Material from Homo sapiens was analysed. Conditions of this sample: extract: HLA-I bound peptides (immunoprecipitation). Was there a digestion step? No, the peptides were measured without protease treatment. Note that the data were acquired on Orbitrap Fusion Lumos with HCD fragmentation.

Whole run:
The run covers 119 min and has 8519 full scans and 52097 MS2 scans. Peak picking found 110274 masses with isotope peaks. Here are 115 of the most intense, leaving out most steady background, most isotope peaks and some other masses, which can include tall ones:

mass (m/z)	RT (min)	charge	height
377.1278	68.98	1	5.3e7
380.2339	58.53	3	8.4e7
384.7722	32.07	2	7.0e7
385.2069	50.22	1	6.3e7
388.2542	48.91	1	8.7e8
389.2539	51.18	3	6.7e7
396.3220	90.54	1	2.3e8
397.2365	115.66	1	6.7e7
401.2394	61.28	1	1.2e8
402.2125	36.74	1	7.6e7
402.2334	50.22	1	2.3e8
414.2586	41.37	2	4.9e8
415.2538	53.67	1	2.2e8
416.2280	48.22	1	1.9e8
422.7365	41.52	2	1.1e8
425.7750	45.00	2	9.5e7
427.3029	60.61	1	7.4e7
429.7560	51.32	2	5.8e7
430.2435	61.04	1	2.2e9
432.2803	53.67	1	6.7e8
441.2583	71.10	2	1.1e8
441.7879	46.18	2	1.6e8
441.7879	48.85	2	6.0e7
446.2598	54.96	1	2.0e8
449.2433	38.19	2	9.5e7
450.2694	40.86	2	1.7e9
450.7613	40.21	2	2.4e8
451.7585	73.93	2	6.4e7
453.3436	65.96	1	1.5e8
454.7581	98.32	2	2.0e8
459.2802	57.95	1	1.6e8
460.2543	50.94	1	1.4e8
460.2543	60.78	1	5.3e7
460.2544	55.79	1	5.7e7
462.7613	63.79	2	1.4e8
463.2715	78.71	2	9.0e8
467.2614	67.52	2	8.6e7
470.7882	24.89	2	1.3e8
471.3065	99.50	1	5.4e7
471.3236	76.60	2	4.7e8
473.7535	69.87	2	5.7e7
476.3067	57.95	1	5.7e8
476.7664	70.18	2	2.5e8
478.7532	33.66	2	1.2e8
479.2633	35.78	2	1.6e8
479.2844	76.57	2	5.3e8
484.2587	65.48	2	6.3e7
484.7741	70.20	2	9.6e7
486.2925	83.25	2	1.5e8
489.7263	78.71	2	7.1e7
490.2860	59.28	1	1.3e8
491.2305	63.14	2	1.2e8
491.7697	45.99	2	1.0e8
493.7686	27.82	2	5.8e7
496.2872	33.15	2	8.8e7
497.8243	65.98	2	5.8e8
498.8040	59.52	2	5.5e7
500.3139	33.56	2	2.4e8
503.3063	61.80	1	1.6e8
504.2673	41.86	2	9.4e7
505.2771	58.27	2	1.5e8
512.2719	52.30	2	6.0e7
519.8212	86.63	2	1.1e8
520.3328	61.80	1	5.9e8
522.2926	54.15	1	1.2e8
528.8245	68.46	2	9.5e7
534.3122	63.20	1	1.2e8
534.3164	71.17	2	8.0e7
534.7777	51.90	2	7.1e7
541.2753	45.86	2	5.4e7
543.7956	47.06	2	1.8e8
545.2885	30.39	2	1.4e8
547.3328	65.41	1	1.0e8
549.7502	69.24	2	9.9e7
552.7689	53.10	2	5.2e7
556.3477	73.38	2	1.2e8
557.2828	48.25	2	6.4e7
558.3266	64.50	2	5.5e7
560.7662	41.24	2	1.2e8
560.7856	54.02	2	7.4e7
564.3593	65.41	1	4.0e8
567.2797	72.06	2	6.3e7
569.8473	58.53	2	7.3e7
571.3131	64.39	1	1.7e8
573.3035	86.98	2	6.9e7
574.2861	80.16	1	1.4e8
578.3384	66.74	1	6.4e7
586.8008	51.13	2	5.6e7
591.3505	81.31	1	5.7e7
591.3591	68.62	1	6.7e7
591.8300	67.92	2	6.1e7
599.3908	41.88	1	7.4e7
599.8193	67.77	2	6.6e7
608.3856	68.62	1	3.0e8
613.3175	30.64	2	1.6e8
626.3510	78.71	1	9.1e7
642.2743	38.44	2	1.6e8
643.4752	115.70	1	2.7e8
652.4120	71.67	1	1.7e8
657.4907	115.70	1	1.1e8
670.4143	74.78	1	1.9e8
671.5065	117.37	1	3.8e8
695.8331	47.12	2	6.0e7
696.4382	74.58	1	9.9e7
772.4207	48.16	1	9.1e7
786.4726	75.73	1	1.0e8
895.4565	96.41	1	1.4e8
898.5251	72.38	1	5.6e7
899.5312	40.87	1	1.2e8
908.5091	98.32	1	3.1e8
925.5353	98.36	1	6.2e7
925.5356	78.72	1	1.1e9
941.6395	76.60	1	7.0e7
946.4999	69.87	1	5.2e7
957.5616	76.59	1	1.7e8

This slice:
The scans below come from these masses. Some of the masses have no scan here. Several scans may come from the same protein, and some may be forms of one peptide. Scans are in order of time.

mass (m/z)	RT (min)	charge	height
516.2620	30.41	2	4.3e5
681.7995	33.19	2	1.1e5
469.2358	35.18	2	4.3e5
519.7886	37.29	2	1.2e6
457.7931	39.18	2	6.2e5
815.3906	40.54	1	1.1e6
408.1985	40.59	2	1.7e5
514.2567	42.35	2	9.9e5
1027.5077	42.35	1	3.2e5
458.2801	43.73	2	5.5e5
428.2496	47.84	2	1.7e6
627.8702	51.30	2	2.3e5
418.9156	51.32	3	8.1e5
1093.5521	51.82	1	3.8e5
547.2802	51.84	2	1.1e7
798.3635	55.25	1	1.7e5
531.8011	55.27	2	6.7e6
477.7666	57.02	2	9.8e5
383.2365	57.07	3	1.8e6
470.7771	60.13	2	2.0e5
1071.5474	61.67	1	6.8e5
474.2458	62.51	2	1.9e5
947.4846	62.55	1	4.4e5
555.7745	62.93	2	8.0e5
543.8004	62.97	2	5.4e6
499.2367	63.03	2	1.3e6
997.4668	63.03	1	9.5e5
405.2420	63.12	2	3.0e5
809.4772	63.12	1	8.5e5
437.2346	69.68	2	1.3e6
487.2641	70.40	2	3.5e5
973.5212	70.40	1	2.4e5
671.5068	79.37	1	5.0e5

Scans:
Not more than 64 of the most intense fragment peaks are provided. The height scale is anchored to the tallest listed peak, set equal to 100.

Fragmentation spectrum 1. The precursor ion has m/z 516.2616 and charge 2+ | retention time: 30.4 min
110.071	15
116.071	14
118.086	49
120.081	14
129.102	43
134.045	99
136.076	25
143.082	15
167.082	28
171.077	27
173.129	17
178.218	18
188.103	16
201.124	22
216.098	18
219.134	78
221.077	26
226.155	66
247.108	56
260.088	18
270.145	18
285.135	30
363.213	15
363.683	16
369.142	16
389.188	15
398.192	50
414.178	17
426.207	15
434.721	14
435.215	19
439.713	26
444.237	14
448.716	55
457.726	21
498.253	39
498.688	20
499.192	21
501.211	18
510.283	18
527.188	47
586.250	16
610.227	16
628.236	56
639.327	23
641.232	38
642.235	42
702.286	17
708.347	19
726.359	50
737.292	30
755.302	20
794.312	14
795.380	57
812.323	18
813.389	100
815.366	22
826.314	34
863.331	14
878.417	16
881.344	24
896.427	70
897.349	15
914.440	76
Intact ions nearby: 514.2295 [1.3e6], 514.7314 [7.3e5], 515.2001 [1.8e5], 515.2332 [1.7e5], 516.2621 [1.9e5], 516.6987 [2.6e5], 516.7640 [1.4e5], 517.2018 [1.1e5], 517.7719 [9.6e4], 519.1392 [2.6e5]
Annotation:
mz,ion
110.071,imm(H)
118.086,y1+
120.081,imm(F)
201.124,y2-H2O+
219.134,y2+
226.155,b2+
285.135,int HF
363.213,b3+
363.683,b6++
398.192,b7-H2O++
414.178,int HFE
448.716,b8-H2O++
457.726,b8++
501.211,int HFES
510.283,b4+
639.327,b5+
708.347,b6-H2O+
726.359,b6+
795.380,b7-H2O+
813.389,b7+
896.427,b8-H2O+
914.440,b8+
Top candidate: KPHFESSTV
Certainty: 99%
From: Band 4.1-like protein 3 (EPB41L3, Q9Y2J2)

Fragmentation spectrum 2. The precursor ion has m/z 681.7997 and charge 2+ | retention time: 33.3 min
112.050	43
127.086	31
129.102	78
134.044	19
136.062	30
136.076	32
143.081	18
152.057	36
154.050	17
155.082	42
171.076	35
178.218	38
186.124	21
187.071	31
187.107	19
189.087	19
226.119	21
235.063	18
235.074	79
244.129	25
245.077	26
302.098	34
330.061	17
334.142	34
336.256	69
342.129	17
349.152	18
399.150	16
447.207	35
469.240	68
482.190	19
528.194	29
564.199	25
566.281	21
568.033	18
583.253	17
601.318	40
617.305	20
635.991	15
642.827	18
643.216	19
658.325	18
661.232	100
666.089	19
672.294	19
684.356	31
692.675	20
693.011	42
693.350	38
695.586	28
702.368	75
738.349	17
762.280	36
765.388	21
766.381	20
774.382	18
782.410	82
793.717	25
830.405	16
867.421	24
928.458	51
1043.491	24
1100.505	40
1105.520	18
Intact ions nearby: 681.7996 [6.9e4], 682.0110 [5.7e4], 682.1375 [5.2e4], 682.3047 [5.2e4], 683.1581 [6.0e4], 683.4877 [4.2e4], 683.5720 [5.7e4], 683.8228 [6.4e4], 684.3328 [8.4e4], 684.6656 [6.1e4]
Annotation:
mz,ion
134.044,y1+
245.077,y2-H2O+
302.098,y3-H2O+
342.129,int PED
399.150,int PEDG
528.194,int PEDGE
601.318,b5+
643.216,y6-H2O+
661.232,y6+
684.356,b6-H2O+
702.368,b6+
762.280,y7+
928.458,b8+
1043.491,b9+
1100.505,b10+
Top candidate: KETEITPEDGED
Certainty: 98%
From: Band 4.1-like protein 3 (EPB41L3, Q9Y2J2)

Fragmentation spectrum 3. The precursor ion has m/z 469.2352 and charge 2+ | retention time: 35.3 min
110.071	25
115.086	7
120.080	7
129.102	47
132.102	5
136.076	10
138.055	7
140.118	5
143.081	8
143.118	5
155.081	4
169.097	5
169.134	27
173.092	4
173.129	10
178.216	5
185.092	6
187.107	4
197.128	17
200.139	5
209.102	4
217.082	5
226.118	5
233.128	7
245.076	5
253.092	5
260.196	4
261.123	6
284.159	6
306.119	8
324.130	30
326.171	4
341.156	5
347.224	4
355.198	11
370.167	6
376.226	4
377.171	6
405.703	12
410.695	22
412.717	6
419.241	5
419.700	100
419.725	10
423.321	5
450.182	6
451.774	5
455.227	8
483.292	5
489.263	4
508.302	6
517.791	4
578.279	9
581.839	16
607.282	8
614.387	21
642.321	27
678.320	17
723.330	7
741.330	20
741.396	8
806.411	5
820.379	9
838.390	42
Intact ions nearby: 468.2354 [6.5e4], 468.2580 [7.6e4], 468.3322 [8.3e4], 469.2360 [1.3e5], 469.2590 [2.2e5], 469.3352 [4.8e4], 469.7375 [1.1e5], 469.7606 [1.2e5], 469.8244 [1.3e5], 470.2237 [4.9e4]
Annotation:
mz,ion
169.134,a2+
197.128,b2+
326.171,b3+
723.330,b7+
741.330,y7+
820.379,b8+
838.390,y8+
Top candidate: VPEPDQGPV
Certainty: 75%
From: Signal transducer and activator of transcription 2 (STAT2, P52630), if the peptide is right

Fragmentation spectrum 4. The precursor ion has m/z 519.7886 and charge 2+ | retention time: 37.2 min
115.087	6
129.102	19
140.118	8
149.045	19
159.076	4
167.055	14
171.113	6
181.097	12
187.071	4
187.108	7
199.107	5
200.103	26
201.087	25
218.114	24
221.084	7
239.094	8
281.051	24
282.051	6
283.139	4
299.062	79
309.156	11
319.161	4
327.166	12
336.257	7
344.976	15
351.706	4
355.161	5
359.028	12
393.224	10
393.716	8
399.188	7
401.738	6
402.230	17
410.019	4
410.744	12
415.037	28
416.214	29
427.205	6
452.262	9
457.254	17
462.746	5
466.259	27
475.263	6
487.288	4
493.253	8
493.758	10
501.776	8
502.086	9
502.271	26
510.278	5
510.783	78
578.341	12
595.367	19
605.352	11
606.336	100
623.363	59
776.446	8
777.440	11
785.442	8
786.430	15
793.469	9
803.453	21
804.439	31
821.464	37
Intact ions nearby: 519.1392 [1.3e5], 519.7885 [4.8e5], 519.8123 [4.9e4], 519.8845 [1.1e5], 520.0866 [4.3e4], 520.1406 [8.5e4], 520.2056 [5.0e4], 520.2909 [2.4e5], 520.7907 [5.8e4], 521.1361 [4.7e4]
Annotation:
mz,ion
171.113,int GL
181.097,int PT-H2O
199.107,int PT
200.103,y2-H2O+
201.087,y2-NH3+
218.114,y2+
309.156,int PTQ-H2O
319.161,y3+
327.166,int PTQ
351.706,b7-H2O++
399.188,y4-NH3+
402.230,b8-H2O++
416.214,y4+
466.259,b9-H2O++
475.263,b9++
493.253,b5-NH3+
510.278,b5+
510.783,prec-H2O++
595.367,a6+
605.352,b6-H2O+
606.336,b6-NH3+
623.363,b6+
793.469,a8+
803.453,b8-H2O+
804.439,b8-NH3+
821.464,b8+
Top candidate: QPRAGLPTQA
Certainty: 99%
From: POU domain, class 2, transcription factor 2 (POU2F2, P09086)

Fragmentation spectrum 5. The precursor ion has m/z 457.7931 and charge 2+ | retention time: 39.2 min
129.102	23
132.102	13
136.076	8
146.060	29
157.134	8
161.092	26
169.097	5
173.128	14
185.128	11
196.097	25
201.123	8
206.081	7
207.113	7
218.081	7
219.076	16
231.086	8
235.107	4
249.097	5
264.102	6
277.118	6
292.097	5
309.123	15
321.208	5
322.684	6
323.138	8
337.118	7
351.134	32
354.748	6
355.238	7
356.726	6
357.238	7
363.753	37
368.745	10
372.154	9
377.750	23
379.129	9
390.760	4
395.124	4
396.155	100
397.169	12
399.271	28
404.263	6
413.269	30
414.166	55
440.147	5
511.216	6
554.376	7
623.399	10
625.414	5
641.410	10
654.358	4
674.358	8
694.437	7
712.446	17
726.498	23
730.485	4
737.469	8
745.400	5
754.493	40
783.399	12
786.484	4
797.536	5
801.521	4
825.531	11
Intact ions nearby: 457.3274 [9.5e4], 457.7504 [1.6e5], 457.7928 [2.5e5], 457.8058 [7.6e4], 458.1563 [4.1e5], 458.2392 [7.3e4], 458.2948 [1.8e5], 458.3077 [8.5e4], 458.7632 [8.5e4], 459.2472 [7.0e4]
Annotation:
mz,ion
161.092,y2+
321.208,b6++
368.745,b7-H2O++
377.750,b7++
404.263,b8-H2O++
413.269,b8++
554.376,b5+
623.399,b6-H2O+
641.410,b6+
726.498,a7+
737.469,b7-NH3+
754.493,b7+
786.484,y8+
797.536,a8+
825.531,b8+
Top candidate: KLRGVSLAA
Certainty: 99%
From: Collagen alpha-5(IV) chain (COL4A5, P29400)

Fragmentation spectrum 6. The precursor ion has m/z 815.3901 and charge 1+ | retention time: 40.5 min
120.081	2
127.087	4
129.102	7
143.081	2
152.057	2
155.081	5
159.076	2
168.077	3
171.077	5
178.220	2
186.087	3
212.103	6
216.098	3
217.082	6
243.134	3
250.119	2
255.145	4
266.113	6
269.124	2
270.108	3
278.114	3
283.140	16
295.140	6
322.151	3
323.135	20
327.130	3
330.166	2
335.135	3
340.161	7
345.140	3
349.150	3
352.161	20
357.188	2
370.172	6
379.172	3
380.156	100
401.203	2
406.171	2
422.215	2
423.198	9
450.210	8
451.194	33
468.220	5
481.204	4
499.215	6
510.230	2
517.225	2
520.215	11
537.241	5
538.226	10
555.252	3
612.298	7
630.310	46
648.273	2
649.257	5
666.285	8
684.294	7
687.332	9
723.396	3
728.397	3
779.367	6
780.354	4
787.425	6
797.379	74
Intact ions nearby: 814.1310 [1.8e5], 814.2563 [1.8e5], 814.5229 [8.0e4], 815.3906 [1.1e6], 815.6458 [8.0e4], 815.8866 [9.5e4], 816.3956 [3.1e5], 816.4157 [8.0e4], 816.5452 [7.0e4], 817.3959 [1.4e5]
Annotation:
mz,ion
127.087,int GP-CO
155.081,int GP
159.076,int AS
186.087,b2+
212.103,int GPG
216.098,int GAS
217.082,int SE
243.134,y2-H2O+
255.145,a3+
269.124,int GPGG
283.140,b3+
322.151,b4-H2O+
323.135,b4-NH3+
330.166,y3-H2O+
340.161,b4+
345.140,int GASE
370.172,int PGGAS
379.172,b5-H2O+
380.156,b5-NH3+
401.203,y4-H2O+
450.210,b6-H2O+
451.194,b6-NH3+
468.220,b6+
499.215,int PGGASE
537.241,b7-H2O+
538.226,b7-NH3+
555.252,b7+
612.298,y7-H2O+
630.310,y7+
666.285,b8-H2O+
684.294,b8+
687.332,y8+
797.379,prec-H2O+
Top candidate: QGPGGASEL
Certainty: 99%
From: Mastermind-like protein 1 (MAML1, Q92585)

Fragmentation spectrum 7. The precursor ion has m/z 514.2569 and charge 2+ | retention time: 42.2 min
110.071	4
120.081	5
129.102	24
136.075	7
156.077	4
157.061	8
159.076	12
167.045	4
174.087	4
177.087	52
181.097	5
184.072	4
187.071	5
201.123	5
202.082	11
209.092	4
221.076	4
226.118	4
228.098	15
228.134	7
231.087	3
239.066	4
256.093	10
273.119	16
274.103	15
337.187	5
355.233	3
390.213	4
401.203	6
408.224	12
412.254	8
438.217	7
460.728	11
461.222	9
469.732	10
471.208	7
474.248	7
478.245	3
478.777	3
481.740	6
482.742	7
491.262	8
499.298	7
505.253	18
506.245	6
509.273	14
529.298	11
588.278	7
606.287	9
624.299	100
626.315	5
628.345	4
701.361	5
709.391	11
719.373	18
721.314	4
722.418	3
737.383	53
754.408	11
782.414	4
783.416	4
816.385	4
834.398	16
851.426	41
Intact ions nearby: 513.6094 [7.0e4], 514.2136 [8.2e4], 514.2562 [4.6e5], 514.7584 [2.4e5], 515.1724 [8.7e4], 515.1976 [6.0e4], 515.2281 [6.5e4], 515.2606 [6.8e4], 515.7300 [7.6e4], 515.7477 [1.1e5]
Annotation:
mz,ion
159.076,y2-H2O+
174.087,int NS-CO
177.087,y2+
181.097,a2+
184.072,int NS-H2O
202.082,int NS
209.092,b2+
228.134,int LN
273.119,y3-H2O+
274.103,y3-NH3+
337.187,b3+
390.213,b4-H2O+
401.203,int ATDL
408.224,b4+
460.728,b9-H2O++
461.222,b9-NH3++
469.732,b9++
491.262,b5-H2O+
505.253,prec-H2O++
509.273,b5+
606.287,b6-H2O+
624.299,b6+
709.391,a7+
719.373,b7-H2O+
737.383,b7+
834.398,b8-NH3+
851.426,b8+
Top candidate: (pyro)-QPKATDLNSA
Certainty: 99%
From: LIM and senescent cell antigen-like-containing domain protein 2 (LIMS2, Q7Z4I7)

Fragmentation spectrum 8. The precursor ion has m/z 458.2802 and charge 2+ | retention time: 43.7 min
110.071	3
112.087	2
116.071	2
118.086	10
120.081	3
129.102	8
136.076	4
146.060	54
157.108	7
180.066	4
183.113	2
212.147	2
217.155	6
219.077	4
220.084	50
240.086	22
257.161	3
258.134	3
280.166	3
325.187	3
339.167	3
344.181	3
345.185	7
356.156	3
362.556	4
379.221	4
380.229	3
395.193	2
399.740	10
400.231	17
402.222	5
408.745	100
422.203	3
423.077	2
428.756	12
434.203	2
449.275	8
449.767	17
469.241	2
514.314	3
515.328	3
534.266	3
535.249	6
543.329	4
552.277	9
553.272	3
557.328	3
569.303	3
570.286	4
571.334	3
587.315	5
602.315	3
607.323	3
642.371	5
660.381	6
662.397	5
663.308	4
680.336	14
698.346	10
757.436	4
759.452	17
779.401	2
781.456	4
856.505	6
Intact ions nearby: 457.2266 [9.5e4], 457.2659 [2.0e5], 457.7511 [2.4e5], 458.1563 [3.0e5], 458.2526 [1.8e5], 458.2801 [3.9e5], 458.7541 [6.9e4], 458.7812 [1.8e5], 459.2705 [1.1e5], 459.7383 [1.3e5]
Annotation:
mz,ion
112.087,imm(R-NH3)
118.086,y1+
120.081,imm(F)
257.161,y2-NH3+
380.229,y7++
399.740,b7++
449.275,prec-H2O++
449.767,prec-NH3++
514.314,b4+
515.328,y5+
571.334,b5+
642.371,b6+
662.397,y6+
759.452,y7+
Top candidate: RPFLGARV
Certainty: 95%
From: Transmembrane protein 131 (TMEM131, Q92545)

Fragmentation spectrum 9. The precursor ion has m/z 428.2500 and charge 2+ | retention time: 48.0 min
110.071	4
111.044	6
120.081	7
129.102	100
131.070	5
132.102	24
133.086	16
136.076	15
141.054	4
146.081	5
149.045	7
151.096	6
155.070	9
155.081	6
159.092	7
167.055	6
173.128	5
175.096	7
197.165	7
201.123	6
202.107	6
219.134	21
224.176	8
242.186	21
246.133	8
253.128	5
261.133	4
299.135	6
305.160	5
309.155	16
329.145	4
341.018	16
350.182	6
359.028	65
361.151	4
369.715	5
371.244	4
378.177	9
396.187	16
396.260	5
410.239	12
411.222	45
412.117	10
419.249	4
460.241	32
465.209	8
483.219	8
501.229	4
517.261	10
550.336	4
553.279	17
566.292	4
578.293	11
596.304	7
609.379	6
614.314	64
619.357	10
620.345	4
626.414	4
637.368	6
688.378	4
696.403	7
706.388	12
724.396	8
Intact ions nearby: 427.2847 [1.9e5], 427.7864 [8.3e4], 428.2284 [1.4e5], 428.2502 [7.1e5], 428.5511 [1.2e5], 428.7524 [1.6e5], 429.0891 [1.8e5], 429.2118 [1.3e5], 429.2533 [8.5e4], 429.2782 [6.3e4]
Annotation:
mz,ion
132.102,y1+
201.123,y2-H2O+
219.134,y2+
224.176,b2-H2O+
242.186,b2+
299.135,int GPGS
309.155,int PGPG
329.145,int PGSS
396.187,int PGPGS
396.260,b4+
419.249,prec-H2O++
460.241,y5+
483.219,int PGPGSS
517.261,y6+
550.336,b6+
596.304,y7-H2O+
614.314,y7+
619.357,b7-H2O+
620.345,b7-NH3+
637.368,b7+
696.403,a8+
706.388,b8-H2O+
724.396,b8+
Top candidate: KLPGPGSSL
Certainty: 99%
From: Transmembrane protein 131 (TMEM131, Q92545)

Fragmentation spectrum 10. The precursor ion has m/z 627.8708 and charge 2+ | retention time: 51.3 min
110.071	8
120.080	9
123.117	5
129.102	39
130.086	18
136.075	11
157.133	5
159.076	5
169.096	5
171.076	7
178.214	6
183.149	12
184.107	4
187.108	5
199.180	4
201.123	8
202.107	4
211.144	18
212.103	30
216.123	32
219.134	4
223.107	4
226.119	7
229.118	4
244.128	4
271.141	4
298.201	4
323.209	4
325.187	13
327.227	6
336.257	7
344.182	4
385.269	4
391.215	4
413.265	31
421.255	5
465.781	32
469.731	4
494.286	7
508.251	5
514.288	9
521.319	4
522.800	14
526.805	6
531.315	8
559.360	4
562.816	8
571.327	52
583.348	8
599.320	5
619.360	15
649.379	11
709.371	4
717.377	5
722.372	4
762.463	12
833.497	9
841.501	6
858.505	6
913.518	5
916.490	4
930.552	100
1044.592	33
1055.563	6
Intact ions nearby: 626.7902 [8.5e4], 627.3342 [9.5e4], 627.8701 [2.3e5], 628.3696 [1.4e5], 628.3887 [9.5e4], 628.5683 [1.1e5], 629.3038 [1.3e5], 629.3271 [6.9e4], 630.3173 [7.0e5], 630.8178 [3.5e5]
Annotation:
mz,ion
120.080,imm(F)
169.096,int PA
183.149,a2+
184.107,int PN-CO
201.123,y2-NH3+
211.144,b2+
212.103,int PN
325.187,b3+
465.781,y8++
514.288,y9-NH3++
521.319,y4+
522.800,y9++
562.816,y10-NH3++
571.327,y10++
583.348,b10++
619.360,prec-NH3++
649.379,y5+
762.463,y6+
833.497,y7+
913.518,y8-NH3+
930.552,y8+
1044.592,y9+
Top candidate: LPNPALQRFKA
Certainty: 99%
From: Cytochrome P450 1A2 (CYP1A2, P05177)

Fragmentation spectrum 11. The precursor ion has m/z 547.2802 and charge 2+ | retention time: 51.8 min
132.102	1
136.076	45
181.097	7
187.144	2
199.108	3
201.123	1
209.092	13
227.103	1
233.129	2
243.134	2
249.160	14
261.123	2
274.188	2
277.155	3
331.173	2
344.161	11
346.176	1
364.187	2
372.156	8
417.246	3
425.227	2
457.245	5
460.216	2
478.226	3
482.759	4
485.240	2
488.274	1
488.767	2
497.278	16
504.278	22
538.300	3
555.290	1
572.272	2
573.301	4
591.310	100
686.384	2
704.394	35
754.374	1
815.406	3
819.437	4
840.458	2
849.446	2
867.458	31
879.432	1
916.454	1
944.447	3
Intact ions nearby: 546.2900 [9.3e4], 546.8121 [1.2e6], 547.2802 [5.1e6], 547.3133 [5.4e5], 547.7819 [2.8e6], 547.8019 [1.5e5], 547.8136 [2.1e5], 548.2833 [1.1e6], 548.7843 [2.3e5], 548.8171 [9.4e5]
Annotation:
mz,ion
132.102,y1+
136.076,imm(Y)
199.108,a2+
201.123,int LS
209.092,b2-H2O+
227.103,b2+
233.129,int PY-CO
243.134,y2-H2O+
249.160,int YL-CO
261.123,int PY
277.155,int YL
331.173,int SSR
346.176,int YLS-H2O
364.187,int YLS
372.156,b3-H2O+
417.246,y3+
425.227,y7-H2O++
460.216,int SSRE
482.759,y8++
485.240,b4-H2O+
504.278,y4+
572.272,b5-H2O+
573.301,y5-H2O+
591.310,y5+
686.384,y6-H2O+
704.394,y6+
815.406,b7-H2O+
849.446,y7-H2O+
867.458,y7+
944.447,b8-H2O+
Top candidate: EPYLSSREI
Certainty: 99%
From: Spectrin beta chain, non-erythrocytic 1 (SPTBN1, Q01082)

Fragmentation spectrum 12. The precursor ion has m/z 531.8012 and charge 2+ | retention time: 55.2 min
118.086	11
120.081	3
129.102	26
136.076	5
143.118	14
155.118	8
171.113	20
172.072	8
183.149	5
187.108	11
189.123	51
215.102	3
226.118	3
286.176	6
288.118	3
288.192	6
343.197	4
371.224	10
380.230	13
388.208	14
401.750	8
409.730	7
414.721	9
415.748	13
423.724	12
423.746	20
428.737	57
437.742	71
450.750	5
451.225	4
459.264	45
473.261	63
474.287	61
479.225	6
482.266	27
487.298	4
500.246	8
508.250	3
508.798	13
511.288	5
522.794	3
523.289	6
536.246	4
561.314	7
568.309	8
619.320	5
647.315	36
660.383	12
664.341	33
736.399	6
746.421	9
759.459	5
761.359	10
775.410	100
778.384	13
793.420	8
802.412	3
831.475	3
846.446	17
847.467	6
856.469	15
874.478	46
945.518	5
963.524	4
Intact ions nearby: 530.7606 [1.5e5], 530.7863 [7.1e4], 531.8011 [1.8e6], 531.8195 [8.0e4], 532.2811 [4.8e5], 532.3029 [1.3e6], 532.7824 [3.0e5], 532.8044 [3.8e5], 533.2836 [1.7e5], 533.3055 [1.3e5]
Annotation:
mz,ion
118.086,y1+
120.081,imm(F)
171.113,y2-H2O+
187.108,a2+
189.123,y2+
215.102,b2+
288.192,y3+
388.208,b6++
415.748,y7-H2O++
428.737,b7-H2O++
437.742,b7++
473.261,b8++
474.287,y8++
500.246,b4+
522.794,prec-H2O++
523.289,prec-NH3++
561.314,int REFK
619.320,a5+
647.315,b5+
775.410,b6+
831.475,y7-NH3+
856.469,b7-H2O+
874.478,b7+
945.518,b8+
Top candidate: DVREFKVAV
Certainty: 99%
From: Galectin-8 (LGALS8, O00214)

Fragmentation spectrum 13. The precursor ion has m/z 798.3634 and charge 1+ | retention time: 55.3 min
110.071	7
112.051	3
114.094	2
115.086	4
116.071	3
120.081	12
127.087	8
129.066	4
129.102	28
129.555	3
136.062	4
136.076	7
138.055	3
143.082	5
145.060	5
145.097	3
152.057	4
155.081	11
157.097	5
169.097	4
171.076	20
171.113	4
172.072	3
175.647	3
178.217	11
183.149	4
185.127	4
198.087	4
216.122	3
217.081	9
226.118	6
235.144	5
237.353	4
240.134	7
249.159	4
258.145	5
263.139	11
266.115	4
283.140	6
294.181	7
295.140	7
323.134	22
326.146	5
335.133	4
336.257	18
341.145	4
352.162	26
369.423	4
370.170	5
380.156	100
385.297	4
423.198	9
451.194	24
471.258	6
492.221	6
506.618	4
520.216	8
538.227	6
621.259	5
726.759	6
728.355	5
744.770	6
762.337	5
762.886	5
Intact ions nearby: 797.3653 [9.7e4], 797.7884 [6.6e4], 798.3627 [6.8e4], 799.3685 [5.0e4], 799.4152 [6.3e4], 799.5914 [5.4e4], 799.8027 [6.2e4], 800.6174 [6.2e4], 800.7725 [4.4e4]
Against scan 6, this peptide measures about 17.03 Da lighter. Moved by the same mass: that scan's b3+ to 266.115, b4+ to 323.134, b6+ to 451.194, b7+ to 538.227.
Annotation:
mz,ion
266.115,b3+
283.140,int PGGA
295.140,a4+
323.134,b4+
352.162,a5+
370.170,int PGGAS
380.156,b5+
423.198,a6+
451.194,b6+
520.216,b7-H2O+
538.227,b7+
Top candidate: (pyro)-QGPGGASEL
Certainty: 98%
From: Mastermind-like protein 1 (MAML1, Q92585)

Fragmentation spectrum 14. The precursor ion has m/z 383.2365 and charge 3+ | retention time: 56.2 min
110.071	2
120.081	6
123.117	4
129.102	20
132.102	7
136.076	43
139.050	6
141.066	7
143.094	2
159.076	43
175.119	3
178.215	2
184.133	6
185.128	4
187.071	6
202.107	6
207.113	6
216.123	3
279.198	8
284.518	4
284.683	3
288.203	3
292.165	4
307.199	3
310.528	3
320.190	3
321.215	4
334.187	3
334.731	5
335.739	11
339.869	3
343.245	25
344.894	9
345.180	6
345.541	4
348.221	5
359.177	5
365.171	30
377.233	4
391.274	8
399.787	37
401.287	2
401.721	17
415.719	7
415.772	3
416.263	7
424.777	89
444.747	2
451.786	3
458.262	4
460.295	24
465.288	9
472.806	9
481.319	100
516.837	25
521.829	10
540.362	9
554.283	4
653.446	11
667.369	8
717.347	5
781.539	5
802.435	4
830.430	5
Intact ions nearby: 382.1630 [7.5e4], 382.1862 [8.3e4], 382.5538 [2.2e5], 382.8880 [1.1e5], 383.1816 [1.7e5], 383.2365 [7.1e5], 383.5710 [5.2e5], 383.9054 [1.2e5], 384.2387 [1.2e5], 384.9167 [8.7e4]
Annotation:
mz,ion
132.102,y1+
136.076,imm(Y)
159.076,a2+
187.071,b2+
279.198,y4++
288.203,y2+
292.165,int YK
321.215,y7+++
335.739,y5++
344.894,y8+++
377.233,prec-H2O+++
391.274,y6-NH3++
399.787,y6++
401.287,y3+
472.806,y7-NH3++
481.319,y7++
516.837,y8++
540.362,y4-NH3+
653.446,y5-NH3+
781.539,y6-NH3+
Top candidate: DAYKIRIRI
Certainty: 99%
From: GTP-binding protein Rit1 (RIT1, Q92963)

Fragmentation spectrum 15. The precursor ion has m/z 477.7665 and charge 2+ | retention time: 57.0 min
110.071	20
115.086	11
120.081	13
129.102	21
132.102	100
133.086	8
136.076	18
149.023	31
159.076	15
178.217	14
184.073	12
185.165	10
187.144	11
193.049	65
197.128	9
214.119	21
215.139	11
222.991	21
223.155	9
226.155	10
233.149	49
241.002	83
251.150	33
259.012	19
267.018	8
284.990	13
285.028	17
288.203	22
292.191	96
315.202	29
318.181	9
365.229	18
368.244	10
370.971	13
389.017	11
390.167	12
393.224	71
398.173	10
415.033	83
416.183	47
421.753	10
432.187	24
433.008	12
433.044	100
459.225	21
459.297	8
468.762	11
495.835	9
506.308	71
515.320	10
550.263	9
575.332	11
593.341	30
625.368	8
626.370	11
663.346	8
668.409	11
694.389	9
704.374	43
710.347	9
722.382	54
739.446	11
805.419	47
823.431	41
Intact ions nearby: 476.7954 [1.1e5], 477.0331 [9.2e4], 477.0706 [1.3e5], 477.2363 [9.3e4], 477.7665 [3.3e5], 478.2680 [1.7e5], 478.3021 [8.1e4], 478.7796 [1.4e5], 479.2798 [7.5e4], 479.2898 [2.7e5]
Annotation:
mz,ion
110.071,imm(H)
115.086,a2+
132.102,y1+
215.139,y2-H2O+
233.149,y2+
365.229,a4+
393.224,b4+
468.762,prec-H2O++
506.308,b5+
575.332,b6-H2O+
593.341,b6+
694.389,a7+
704.374,b7-H2O+
722.382,b7+
805.419,b8-H2O+
823.431,b8+
Top candidate: AAIHISETL
Certainty: 99%
From: Band 4.1-like protein 3 (EPB41L3, Q9Y2J2)

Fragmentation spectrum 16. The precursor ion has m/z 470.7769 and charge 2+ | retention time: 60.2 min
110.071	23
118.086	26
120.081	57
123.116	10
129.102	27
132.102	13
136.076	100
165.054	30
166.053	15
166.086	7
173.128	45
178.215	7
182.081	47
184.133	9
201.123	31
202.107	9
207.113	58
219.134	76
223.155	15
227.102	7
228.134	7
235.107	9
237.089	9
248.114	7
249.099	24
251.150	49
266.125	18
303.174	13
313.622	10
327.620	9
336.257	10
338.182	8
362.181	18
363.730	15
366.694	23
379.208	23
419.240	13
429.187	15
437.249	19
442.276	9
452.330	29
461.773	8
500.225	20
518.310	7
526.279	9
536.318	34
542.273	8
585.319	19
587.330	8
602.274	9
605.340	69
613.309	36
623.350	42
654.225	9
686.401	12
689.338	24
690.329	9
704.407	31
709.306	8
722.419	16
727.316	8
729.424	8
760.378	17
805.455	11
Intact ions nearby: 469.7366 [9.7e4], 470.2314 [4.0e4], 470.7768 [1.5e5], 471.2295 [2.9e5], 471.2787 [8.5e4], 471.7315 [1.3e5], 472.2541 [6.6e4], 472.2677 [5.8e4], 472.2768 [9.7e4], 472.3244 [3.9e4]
Annotation:
mz,ion
110.071,imm(H)
118.086,y1+
201.123,y2-H2O+
219.134,y2+
223.155,a2+
251.150,b2+
303.174,b6-H2O++
338.182,b3+
419.240,b4-H2O+
437.249,b4+
461.773,prec-H2O++
518.310,b5-H2O+
536.318,b5+
605.340,b6-H2O+
623.350,b6+
704.407,b7-H2O+
722.419,b7+
805.455,b8-H2O+
Top candidate: HLSVVSVTV
Certainty: 99%
From: Protein FAM135A (FAM135A, Q9P2D6)

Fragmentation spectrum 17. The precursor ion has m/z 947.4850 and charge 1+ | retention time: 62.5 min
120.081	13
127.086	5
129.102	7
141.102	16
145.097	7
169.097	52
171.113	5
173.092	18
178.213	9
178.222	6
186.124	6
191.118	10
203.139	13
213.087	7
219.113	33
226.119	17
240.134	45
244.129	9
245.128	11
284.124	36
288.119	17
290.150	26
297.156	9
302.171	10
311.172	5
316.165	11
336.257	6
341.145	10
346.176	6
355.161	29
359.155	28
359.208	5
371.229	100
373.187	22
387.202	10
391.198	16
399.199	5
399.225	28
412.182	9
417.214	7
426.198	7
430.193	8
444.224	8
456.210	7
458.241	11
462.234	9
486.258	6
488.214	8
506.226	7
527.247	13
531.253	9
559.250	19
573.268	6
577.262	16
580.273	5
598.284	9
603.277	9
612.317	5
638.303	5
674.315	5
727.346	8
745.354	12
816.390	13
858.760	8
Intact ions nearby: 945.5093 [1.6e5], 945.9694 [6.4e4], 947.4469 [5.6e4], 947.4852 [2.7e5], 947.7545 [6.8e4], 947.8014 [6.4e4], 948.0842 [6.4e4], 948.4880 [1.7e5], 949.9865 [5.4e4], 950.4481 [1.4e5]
Annotation:
mz,ion
120.081,imm(F)
191.118,a2+
203.139,y2+
219.113,b2+
226.119,int AAT-H2O
240.134,int PAA
244.129,int AAT
284.124,int ADP
288.119,int TAD
290.150,b3+
355.161,int ADPA
359.155,int ATAD
371.229,y4+
391.198,b4+
444.224,b5-H2O+
462.234,b5+
486.258,y5+
559.250,b6-H2O+
577.262,b6+
674.315,b7+
727.346,b8-H2O+
745.354,b8+
816.390,b9+
Top candidate: FAATADPAAL
Certainty: 99%
From: VPS35 endosomal protein-sorting factor-like (VPS35L, Q7Z3J2)

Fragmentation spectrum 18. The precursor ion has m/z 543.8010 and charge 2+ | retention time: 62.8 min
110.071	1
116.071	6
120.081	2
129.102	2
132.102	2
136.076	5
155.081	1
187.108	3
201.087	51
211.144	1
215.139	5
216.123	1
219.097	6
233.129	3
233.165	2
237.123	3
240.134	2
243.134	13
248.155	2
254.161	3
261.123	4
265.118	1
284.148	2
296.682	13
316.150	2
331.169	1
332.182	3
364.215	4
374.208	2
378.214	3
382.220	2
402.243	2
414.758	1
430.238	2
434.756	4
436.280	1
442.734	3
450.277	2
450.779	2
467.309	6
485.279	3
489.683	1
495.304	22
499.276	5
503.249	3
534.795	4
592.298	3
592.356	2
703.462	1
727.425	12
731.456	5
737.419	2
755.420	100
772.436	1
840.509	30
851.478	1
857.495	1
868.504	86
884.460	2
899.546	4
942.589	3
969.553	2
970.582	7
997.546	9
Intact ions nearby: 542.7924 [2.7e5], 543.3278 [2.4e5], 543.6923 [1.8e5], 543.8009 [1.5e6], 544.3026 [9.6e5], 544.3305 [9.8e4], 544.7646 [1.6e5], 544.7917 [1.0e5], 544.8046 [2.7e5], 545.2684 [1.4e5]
Annotation:
mz,ion
136.076,imm(Y)
201.087,y2-H2O+
211.144,int LP
215.139,int LE-CO
219.097,y2+
233.129,int PY-CO
243.134,int LE
248.155,b4++
254.161,b2+
261.123,int PY
296.682,b5++
332.182,y3+
374.208,int LPY
378.214,b6++
382.220,b3+
434.756,b7++
467.309,a4+
495.304,b4+
499.276,b8++
503.249,int PYLE
534.795,prec-H2O++
592.298,y5+
592.356,b5+
727.425,a6+
755.420,b6+
840.509,a7+
851.478,b7-NH3+
868.504,b7+
969.553,a8+
997.546,b8+
Top candidate: RPQLPYLEA
Certainty: 99%
From: Cytochrome P450 1A2 (CYP1A2, P05177)

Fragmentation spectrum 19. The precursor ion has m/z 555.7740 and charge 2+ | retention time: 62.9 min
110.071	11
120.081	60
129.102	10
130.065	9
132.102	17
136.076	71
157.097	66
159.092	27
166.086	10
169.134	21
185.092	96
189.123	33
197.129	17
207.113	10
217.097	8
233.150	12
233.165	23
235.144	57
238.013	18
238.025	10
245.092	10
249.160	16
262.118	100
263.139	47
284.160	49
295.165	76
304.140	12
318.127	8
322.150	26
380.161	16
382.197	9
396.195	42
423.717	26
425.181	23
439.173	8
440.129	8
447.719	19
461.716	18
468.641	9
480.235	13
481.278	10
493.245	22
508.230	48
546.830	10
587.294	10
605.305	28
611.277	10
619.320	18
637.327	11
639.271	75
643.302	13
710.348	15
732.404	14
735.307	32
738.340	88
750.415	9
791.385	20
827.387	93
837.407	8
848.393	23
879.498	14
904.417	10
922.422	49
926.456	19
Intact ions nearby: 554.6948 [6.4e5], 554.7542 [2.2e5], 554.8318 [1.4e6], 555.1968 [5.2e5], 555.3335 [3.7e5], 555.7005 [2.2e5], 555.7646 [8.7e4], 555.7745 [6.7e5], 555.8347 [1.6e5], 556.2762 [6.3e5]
Annotation:
mz,ion
110.071,imm(H)
157.097,a2+
159.092,imm(W)
185.092,b2+
189.123,y2+
284.160,b3+
304.140,int PSH-H2O
322.150,int PSH
396.195,b7++
461.716,b8++
508.230,int PSHW
587.294,b6-H2O+
605.305,b6+
639.271,int PSHWM
643.302,y5+
738.340,int PSHWMV
791.385,b7+
827.387,y7+
904.417,b8-H2O+
922.422,b8+
926.456,y8+
Top candidate: SPVPSHWMVA
Certainty: 99%
From: B-cell antigen receptor complex-associated protein beta chain (CD79B, P40259)

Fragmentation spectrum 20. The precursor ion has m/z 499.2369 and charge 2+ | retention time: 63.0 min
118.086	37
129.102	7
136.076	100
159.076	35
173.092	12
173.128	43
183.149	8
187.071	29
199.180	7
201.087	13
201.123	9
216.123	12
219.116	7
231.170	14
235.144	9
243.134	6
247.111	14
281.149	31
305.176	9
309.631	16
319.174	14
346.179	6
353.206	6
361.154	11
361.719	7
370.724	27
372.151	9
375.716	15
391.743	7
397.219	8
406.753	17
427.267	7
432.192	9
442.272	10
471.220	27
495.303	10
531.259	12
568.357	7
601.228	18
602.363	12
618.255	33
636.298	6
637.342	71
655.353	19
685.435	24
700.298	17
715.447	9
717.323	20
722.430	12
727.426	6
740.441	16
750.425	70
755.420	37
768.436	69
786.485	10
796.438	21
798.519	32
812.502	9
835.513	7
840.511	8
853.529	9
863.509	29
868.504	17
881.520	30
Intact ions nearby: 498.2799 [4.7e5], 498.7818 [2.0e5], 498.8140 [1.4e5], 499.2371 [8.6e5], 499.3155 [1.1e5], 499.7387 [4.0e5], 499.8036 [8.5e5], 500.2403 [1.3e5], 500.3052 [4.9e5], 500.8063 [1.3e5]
Annotation:
mz,ion
118.086,y1+
136.076,imm(Y)
159.076,a2+
187.071,b2+
281.149,y2+
346.179,int VM(ox)V
361.154,int NVM(ox)
372.151,b4+
432.192,int ANVM(ox)
471.220,b5+
601.228,b6-NH3+
618.255,b6+
700.298,b7-NH3+
717.323,b7+
Top candidate: DAANVM(ox)VYV
Certainty: 99%
From: Lysine-specific demethylase 3A (KDM3A, Q9Y4C1)
Probable second peptide in the scan: EALARNLLV (2+), giving b2+ 201.087, y2+ 231.170, b6+ 655.353, y6+ 685.435, b7+ 768.436, y7+ 798.519, b8+ 881.520

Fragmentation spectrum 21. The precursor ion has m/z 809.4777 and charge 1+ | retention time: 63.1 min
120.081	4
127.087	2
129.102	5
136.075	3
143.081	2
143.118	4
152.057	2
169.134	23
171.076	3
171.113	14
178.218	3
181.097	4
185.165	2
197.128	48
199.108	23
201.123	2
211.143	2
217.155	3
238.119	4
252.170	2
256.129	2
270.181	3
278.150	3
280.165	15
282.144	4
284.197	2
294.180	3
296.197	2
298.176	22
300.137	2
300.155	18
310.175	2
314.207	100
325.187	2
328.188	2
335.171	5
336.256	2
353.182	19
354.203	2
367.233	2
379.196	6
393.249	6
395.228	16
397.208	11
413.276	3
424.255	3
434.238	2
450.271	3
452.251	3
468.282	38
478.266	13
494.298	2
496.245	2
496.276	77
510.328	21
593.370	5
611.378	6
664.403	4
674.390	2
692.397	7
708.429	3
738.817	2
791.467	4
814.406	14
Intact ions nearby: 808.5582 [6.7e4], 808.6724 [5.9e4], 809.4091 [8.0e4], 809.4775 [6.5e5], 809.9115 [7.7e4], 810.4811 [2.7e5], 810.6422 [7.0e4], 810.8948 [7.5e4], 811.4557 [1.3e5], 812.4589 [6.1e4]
Annotation:
mz,ion
169.134,int PV-CO
171.113,a2+
197.128,int PV
199.108,b2+
217.155,y2+
280.165,int TPV-H2O
294.180,int PVP
296.197,y3-H2O+
298.176,int TPV
300.155,b3+
314.207,y3+
379.196,b4-H2O+
393.249,int PVPV
395.228,int PTPV
397.208,b4+
413.276,y4+
468.282,a5+
478.266,b5-H2O+
496.276,b5+
510.328,y5+
593.370,y6-H2O+
611.378,y6+
664.403,a7+
674.390,b7-H2O+
692.397,b7+
708.429,y7+
791.467,prec-H2O+
Top candidate: TPTPVPVV
Certainty: 99%
From: Splicing factor U2AF 65 kDa subunit (U2AF2, P26368)

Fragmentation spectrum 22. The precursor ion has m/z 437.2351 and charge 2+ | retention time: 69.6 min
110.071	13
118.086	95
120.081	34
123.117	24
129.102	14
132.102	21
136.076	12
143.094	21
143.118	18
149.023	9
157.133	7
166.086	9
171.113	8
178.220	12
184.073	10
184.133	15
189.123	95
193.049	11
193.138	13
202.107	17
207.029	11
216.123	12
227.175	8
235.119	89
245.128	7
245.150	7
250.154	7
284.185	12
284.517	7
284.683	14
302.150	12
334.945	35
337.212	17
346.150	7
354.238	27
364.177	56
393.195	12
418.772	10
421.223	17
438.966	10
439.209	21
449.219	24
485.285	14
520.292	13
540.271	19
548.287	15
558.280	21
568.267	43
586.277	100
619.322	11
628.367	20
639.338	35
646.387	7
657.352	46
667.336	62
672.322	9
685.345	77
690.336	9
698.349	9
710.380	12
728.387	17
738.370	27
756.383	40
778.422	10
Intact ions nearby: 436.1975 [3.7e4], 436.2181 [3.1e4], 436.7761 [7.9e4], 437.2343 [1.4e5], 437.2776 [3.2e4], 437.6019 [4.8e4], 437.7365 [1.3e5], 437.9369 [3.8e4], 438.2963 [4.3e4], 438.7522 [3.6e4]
Annotation:
mz,ion
110.071,imm(H)
118.086,y1+
120.081,imm(F)
171.113,y2-H2O+
189.123,y2+
235.119,b2+
245.128,int PF
302.150,int PFG
364.177,b3-H2O+
439.209,b4+
449.219,int PFGF
548.287,int PFGFV
558.280,a5+
568.267,b5-H2O+
586.277,b5+
619.322,int PFGFVA
657.352,a6+
667.336,b6-H2O+
685.345,b6+
728.387,a7+
738.370,b7-H2O+
756.383,b7+
Top candidate: HPFGFVAV
Certainty: 99%
From: SUMO-conjugating enzyme UBC9 (UBE2I, P63279)

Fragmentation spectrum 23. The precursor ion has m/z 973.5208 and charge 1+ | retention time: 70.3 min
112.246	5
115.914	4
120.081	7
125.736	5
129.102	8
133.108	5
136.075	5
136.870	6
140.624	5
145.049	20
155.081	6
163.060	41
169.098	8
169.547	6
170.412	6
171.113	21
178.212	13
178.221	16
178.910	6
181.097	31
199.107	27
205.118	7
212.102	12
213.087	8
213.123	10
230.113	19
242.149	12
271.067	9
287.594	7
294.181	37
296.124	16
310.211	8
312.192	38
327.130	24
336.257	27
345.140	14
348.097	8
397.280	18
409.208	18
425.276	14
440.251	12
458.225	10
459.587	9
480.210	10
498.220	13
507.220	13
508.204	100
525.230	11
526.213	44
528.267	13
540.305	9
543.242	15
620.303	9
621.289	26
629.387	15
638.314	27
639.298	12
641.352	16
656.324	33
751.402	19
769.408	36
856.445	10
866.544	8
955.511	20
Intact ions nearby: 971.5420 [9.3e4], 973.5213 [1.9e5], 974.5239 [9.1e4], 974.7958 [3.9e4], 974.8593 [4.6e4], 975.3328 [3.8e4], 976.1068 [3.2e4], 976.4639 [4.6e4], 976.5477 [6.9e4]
Annotation:
mz,ion
205.118,y2+
230.113,b2+
294.181,int PTL-H2O
312.192,int PTL
345.140,b3+
425.276,int PTLL
525.230,b5-H2O+
526.213,b5-NH3+
543.242,b5+
629.387,y6+
638.314,b6-H2O+
639.298,b6-NH3+
656.324,b6+
751.402,b7-H2O+
769.408,b7+
856.445,b8+
955.511,prec-H2O+
Top candidate: QTDPTLLSV
Certainty: 99%
From: Signal recognition particle receptor subunit beta (SRPRB, Q9Y5M8)

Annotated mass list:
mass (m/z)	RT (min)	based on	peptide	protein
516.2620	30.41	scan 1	KPHFESSTV	EPB41L3
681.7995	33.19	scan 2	KETEITPEDGED	EPB41L3
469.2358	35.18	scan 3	VPEPDQGPV (uncertain)	STAT2, if the peptide is right
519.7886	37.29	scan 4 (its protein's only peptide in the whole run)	QPRAGLPTQA	POU2F2 (rests on one peptide)
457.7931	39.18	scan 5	KLRGVSLAA	COL4A5
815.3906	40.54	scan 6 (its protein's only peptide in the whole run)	QGPGGASEL	MAML1 (rests on one peptide)
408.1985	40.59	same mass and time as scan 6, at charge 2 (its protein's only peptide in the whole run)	QGPGGASEL	MAML1 (rests on one peptide)
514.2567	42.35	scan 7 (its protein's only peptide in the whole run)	(pyro)-QPKATDLNSA	LIMS2 (rests on one peptide)
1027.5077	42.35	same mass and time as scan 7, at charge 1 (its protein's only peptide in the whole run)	(pyro)-QPKATDLNSA	LIMS2 (rests on one peptide)
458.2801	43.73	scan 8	RPFLGARV	TMEM131
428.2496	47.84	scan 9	KLPGPGSSL	TMEM131
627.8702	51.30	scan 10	LPNPALQRFKA	CYP1A2
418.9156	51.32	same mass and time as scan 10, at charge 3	LPNPALQRFKA	CYP1A2
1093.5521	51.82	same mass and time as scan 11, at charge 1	EPYLSSREI	SPTBN1
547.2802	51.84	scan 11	EPYLSSREI	SPTBN1
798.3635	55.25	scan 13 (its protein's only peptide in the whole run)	(pyro)-QGPGGASEL	MAML1 (rests on one peptide)
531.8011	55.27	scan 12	DVREFKVAV	LGALS8
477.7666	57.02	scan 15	AAIHISETL	EPB41L3
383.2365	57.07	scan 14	DAYKIRIRI	RIT1
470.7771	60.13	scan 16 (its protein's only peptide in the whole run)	HLSVVSVTV	FAM135A (rests on one peptide)
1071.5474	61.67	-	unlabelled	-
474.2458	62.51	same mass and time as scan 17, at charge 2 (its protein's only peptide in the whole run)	FAATADPAAL	VPS35L (rests on one peptide)
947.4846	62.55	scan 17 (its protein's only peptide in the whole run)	FAATADPAAL	VPS35L (rests on one peptide)
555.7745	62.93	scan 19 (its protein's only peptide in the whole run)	SPVPSHWMVA	CD79B (rests on one peptide)
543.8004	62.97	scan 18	RPQLPYLEA	CYP1A2
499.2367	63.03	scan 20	DAANVM(ox)VYV	KDM3A
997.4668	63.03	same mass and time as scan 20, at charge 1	DAANVM(ox)VYV	KDM3A
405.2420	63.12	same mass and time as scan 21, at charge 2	TPTPVPVV	U2AF2
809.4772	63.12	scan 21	TPTPVPVV	U2AF2
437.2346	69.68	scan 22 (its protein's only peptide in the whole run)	HPFGFVAV	UBE2I (rests on one peptide)
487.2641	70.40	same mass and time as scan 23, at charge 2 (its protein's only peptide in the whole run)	QTDPTLLSV	SRPRB (rests on one peptide)
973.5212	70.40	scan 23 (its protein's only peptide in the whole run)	QTDPTLLSV	SRPRB (rests on one peptide)
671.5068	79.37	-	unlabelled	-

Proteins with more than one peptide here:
- Scans 1, 2 and 15: 3 peptides of Band 4.1-like protein 3 (EPB41L3, Q9Y2J2). These scans cover residues 932-940, 943-951 and 1076-1087 of its 1087 residues.
- Scans 8 and 9: 2 peptides of Transmembrane protein 131 (TMEM131, Q92545). These scans cover residues 213-220 and 982-990 of its 1883 residues.
- Scans 10 and 18: 2 peptides of Cytochrome P450 1A2 (CYP1A2, P05177). These scans cover residues 245-255 and 362-370 of its 516 residues.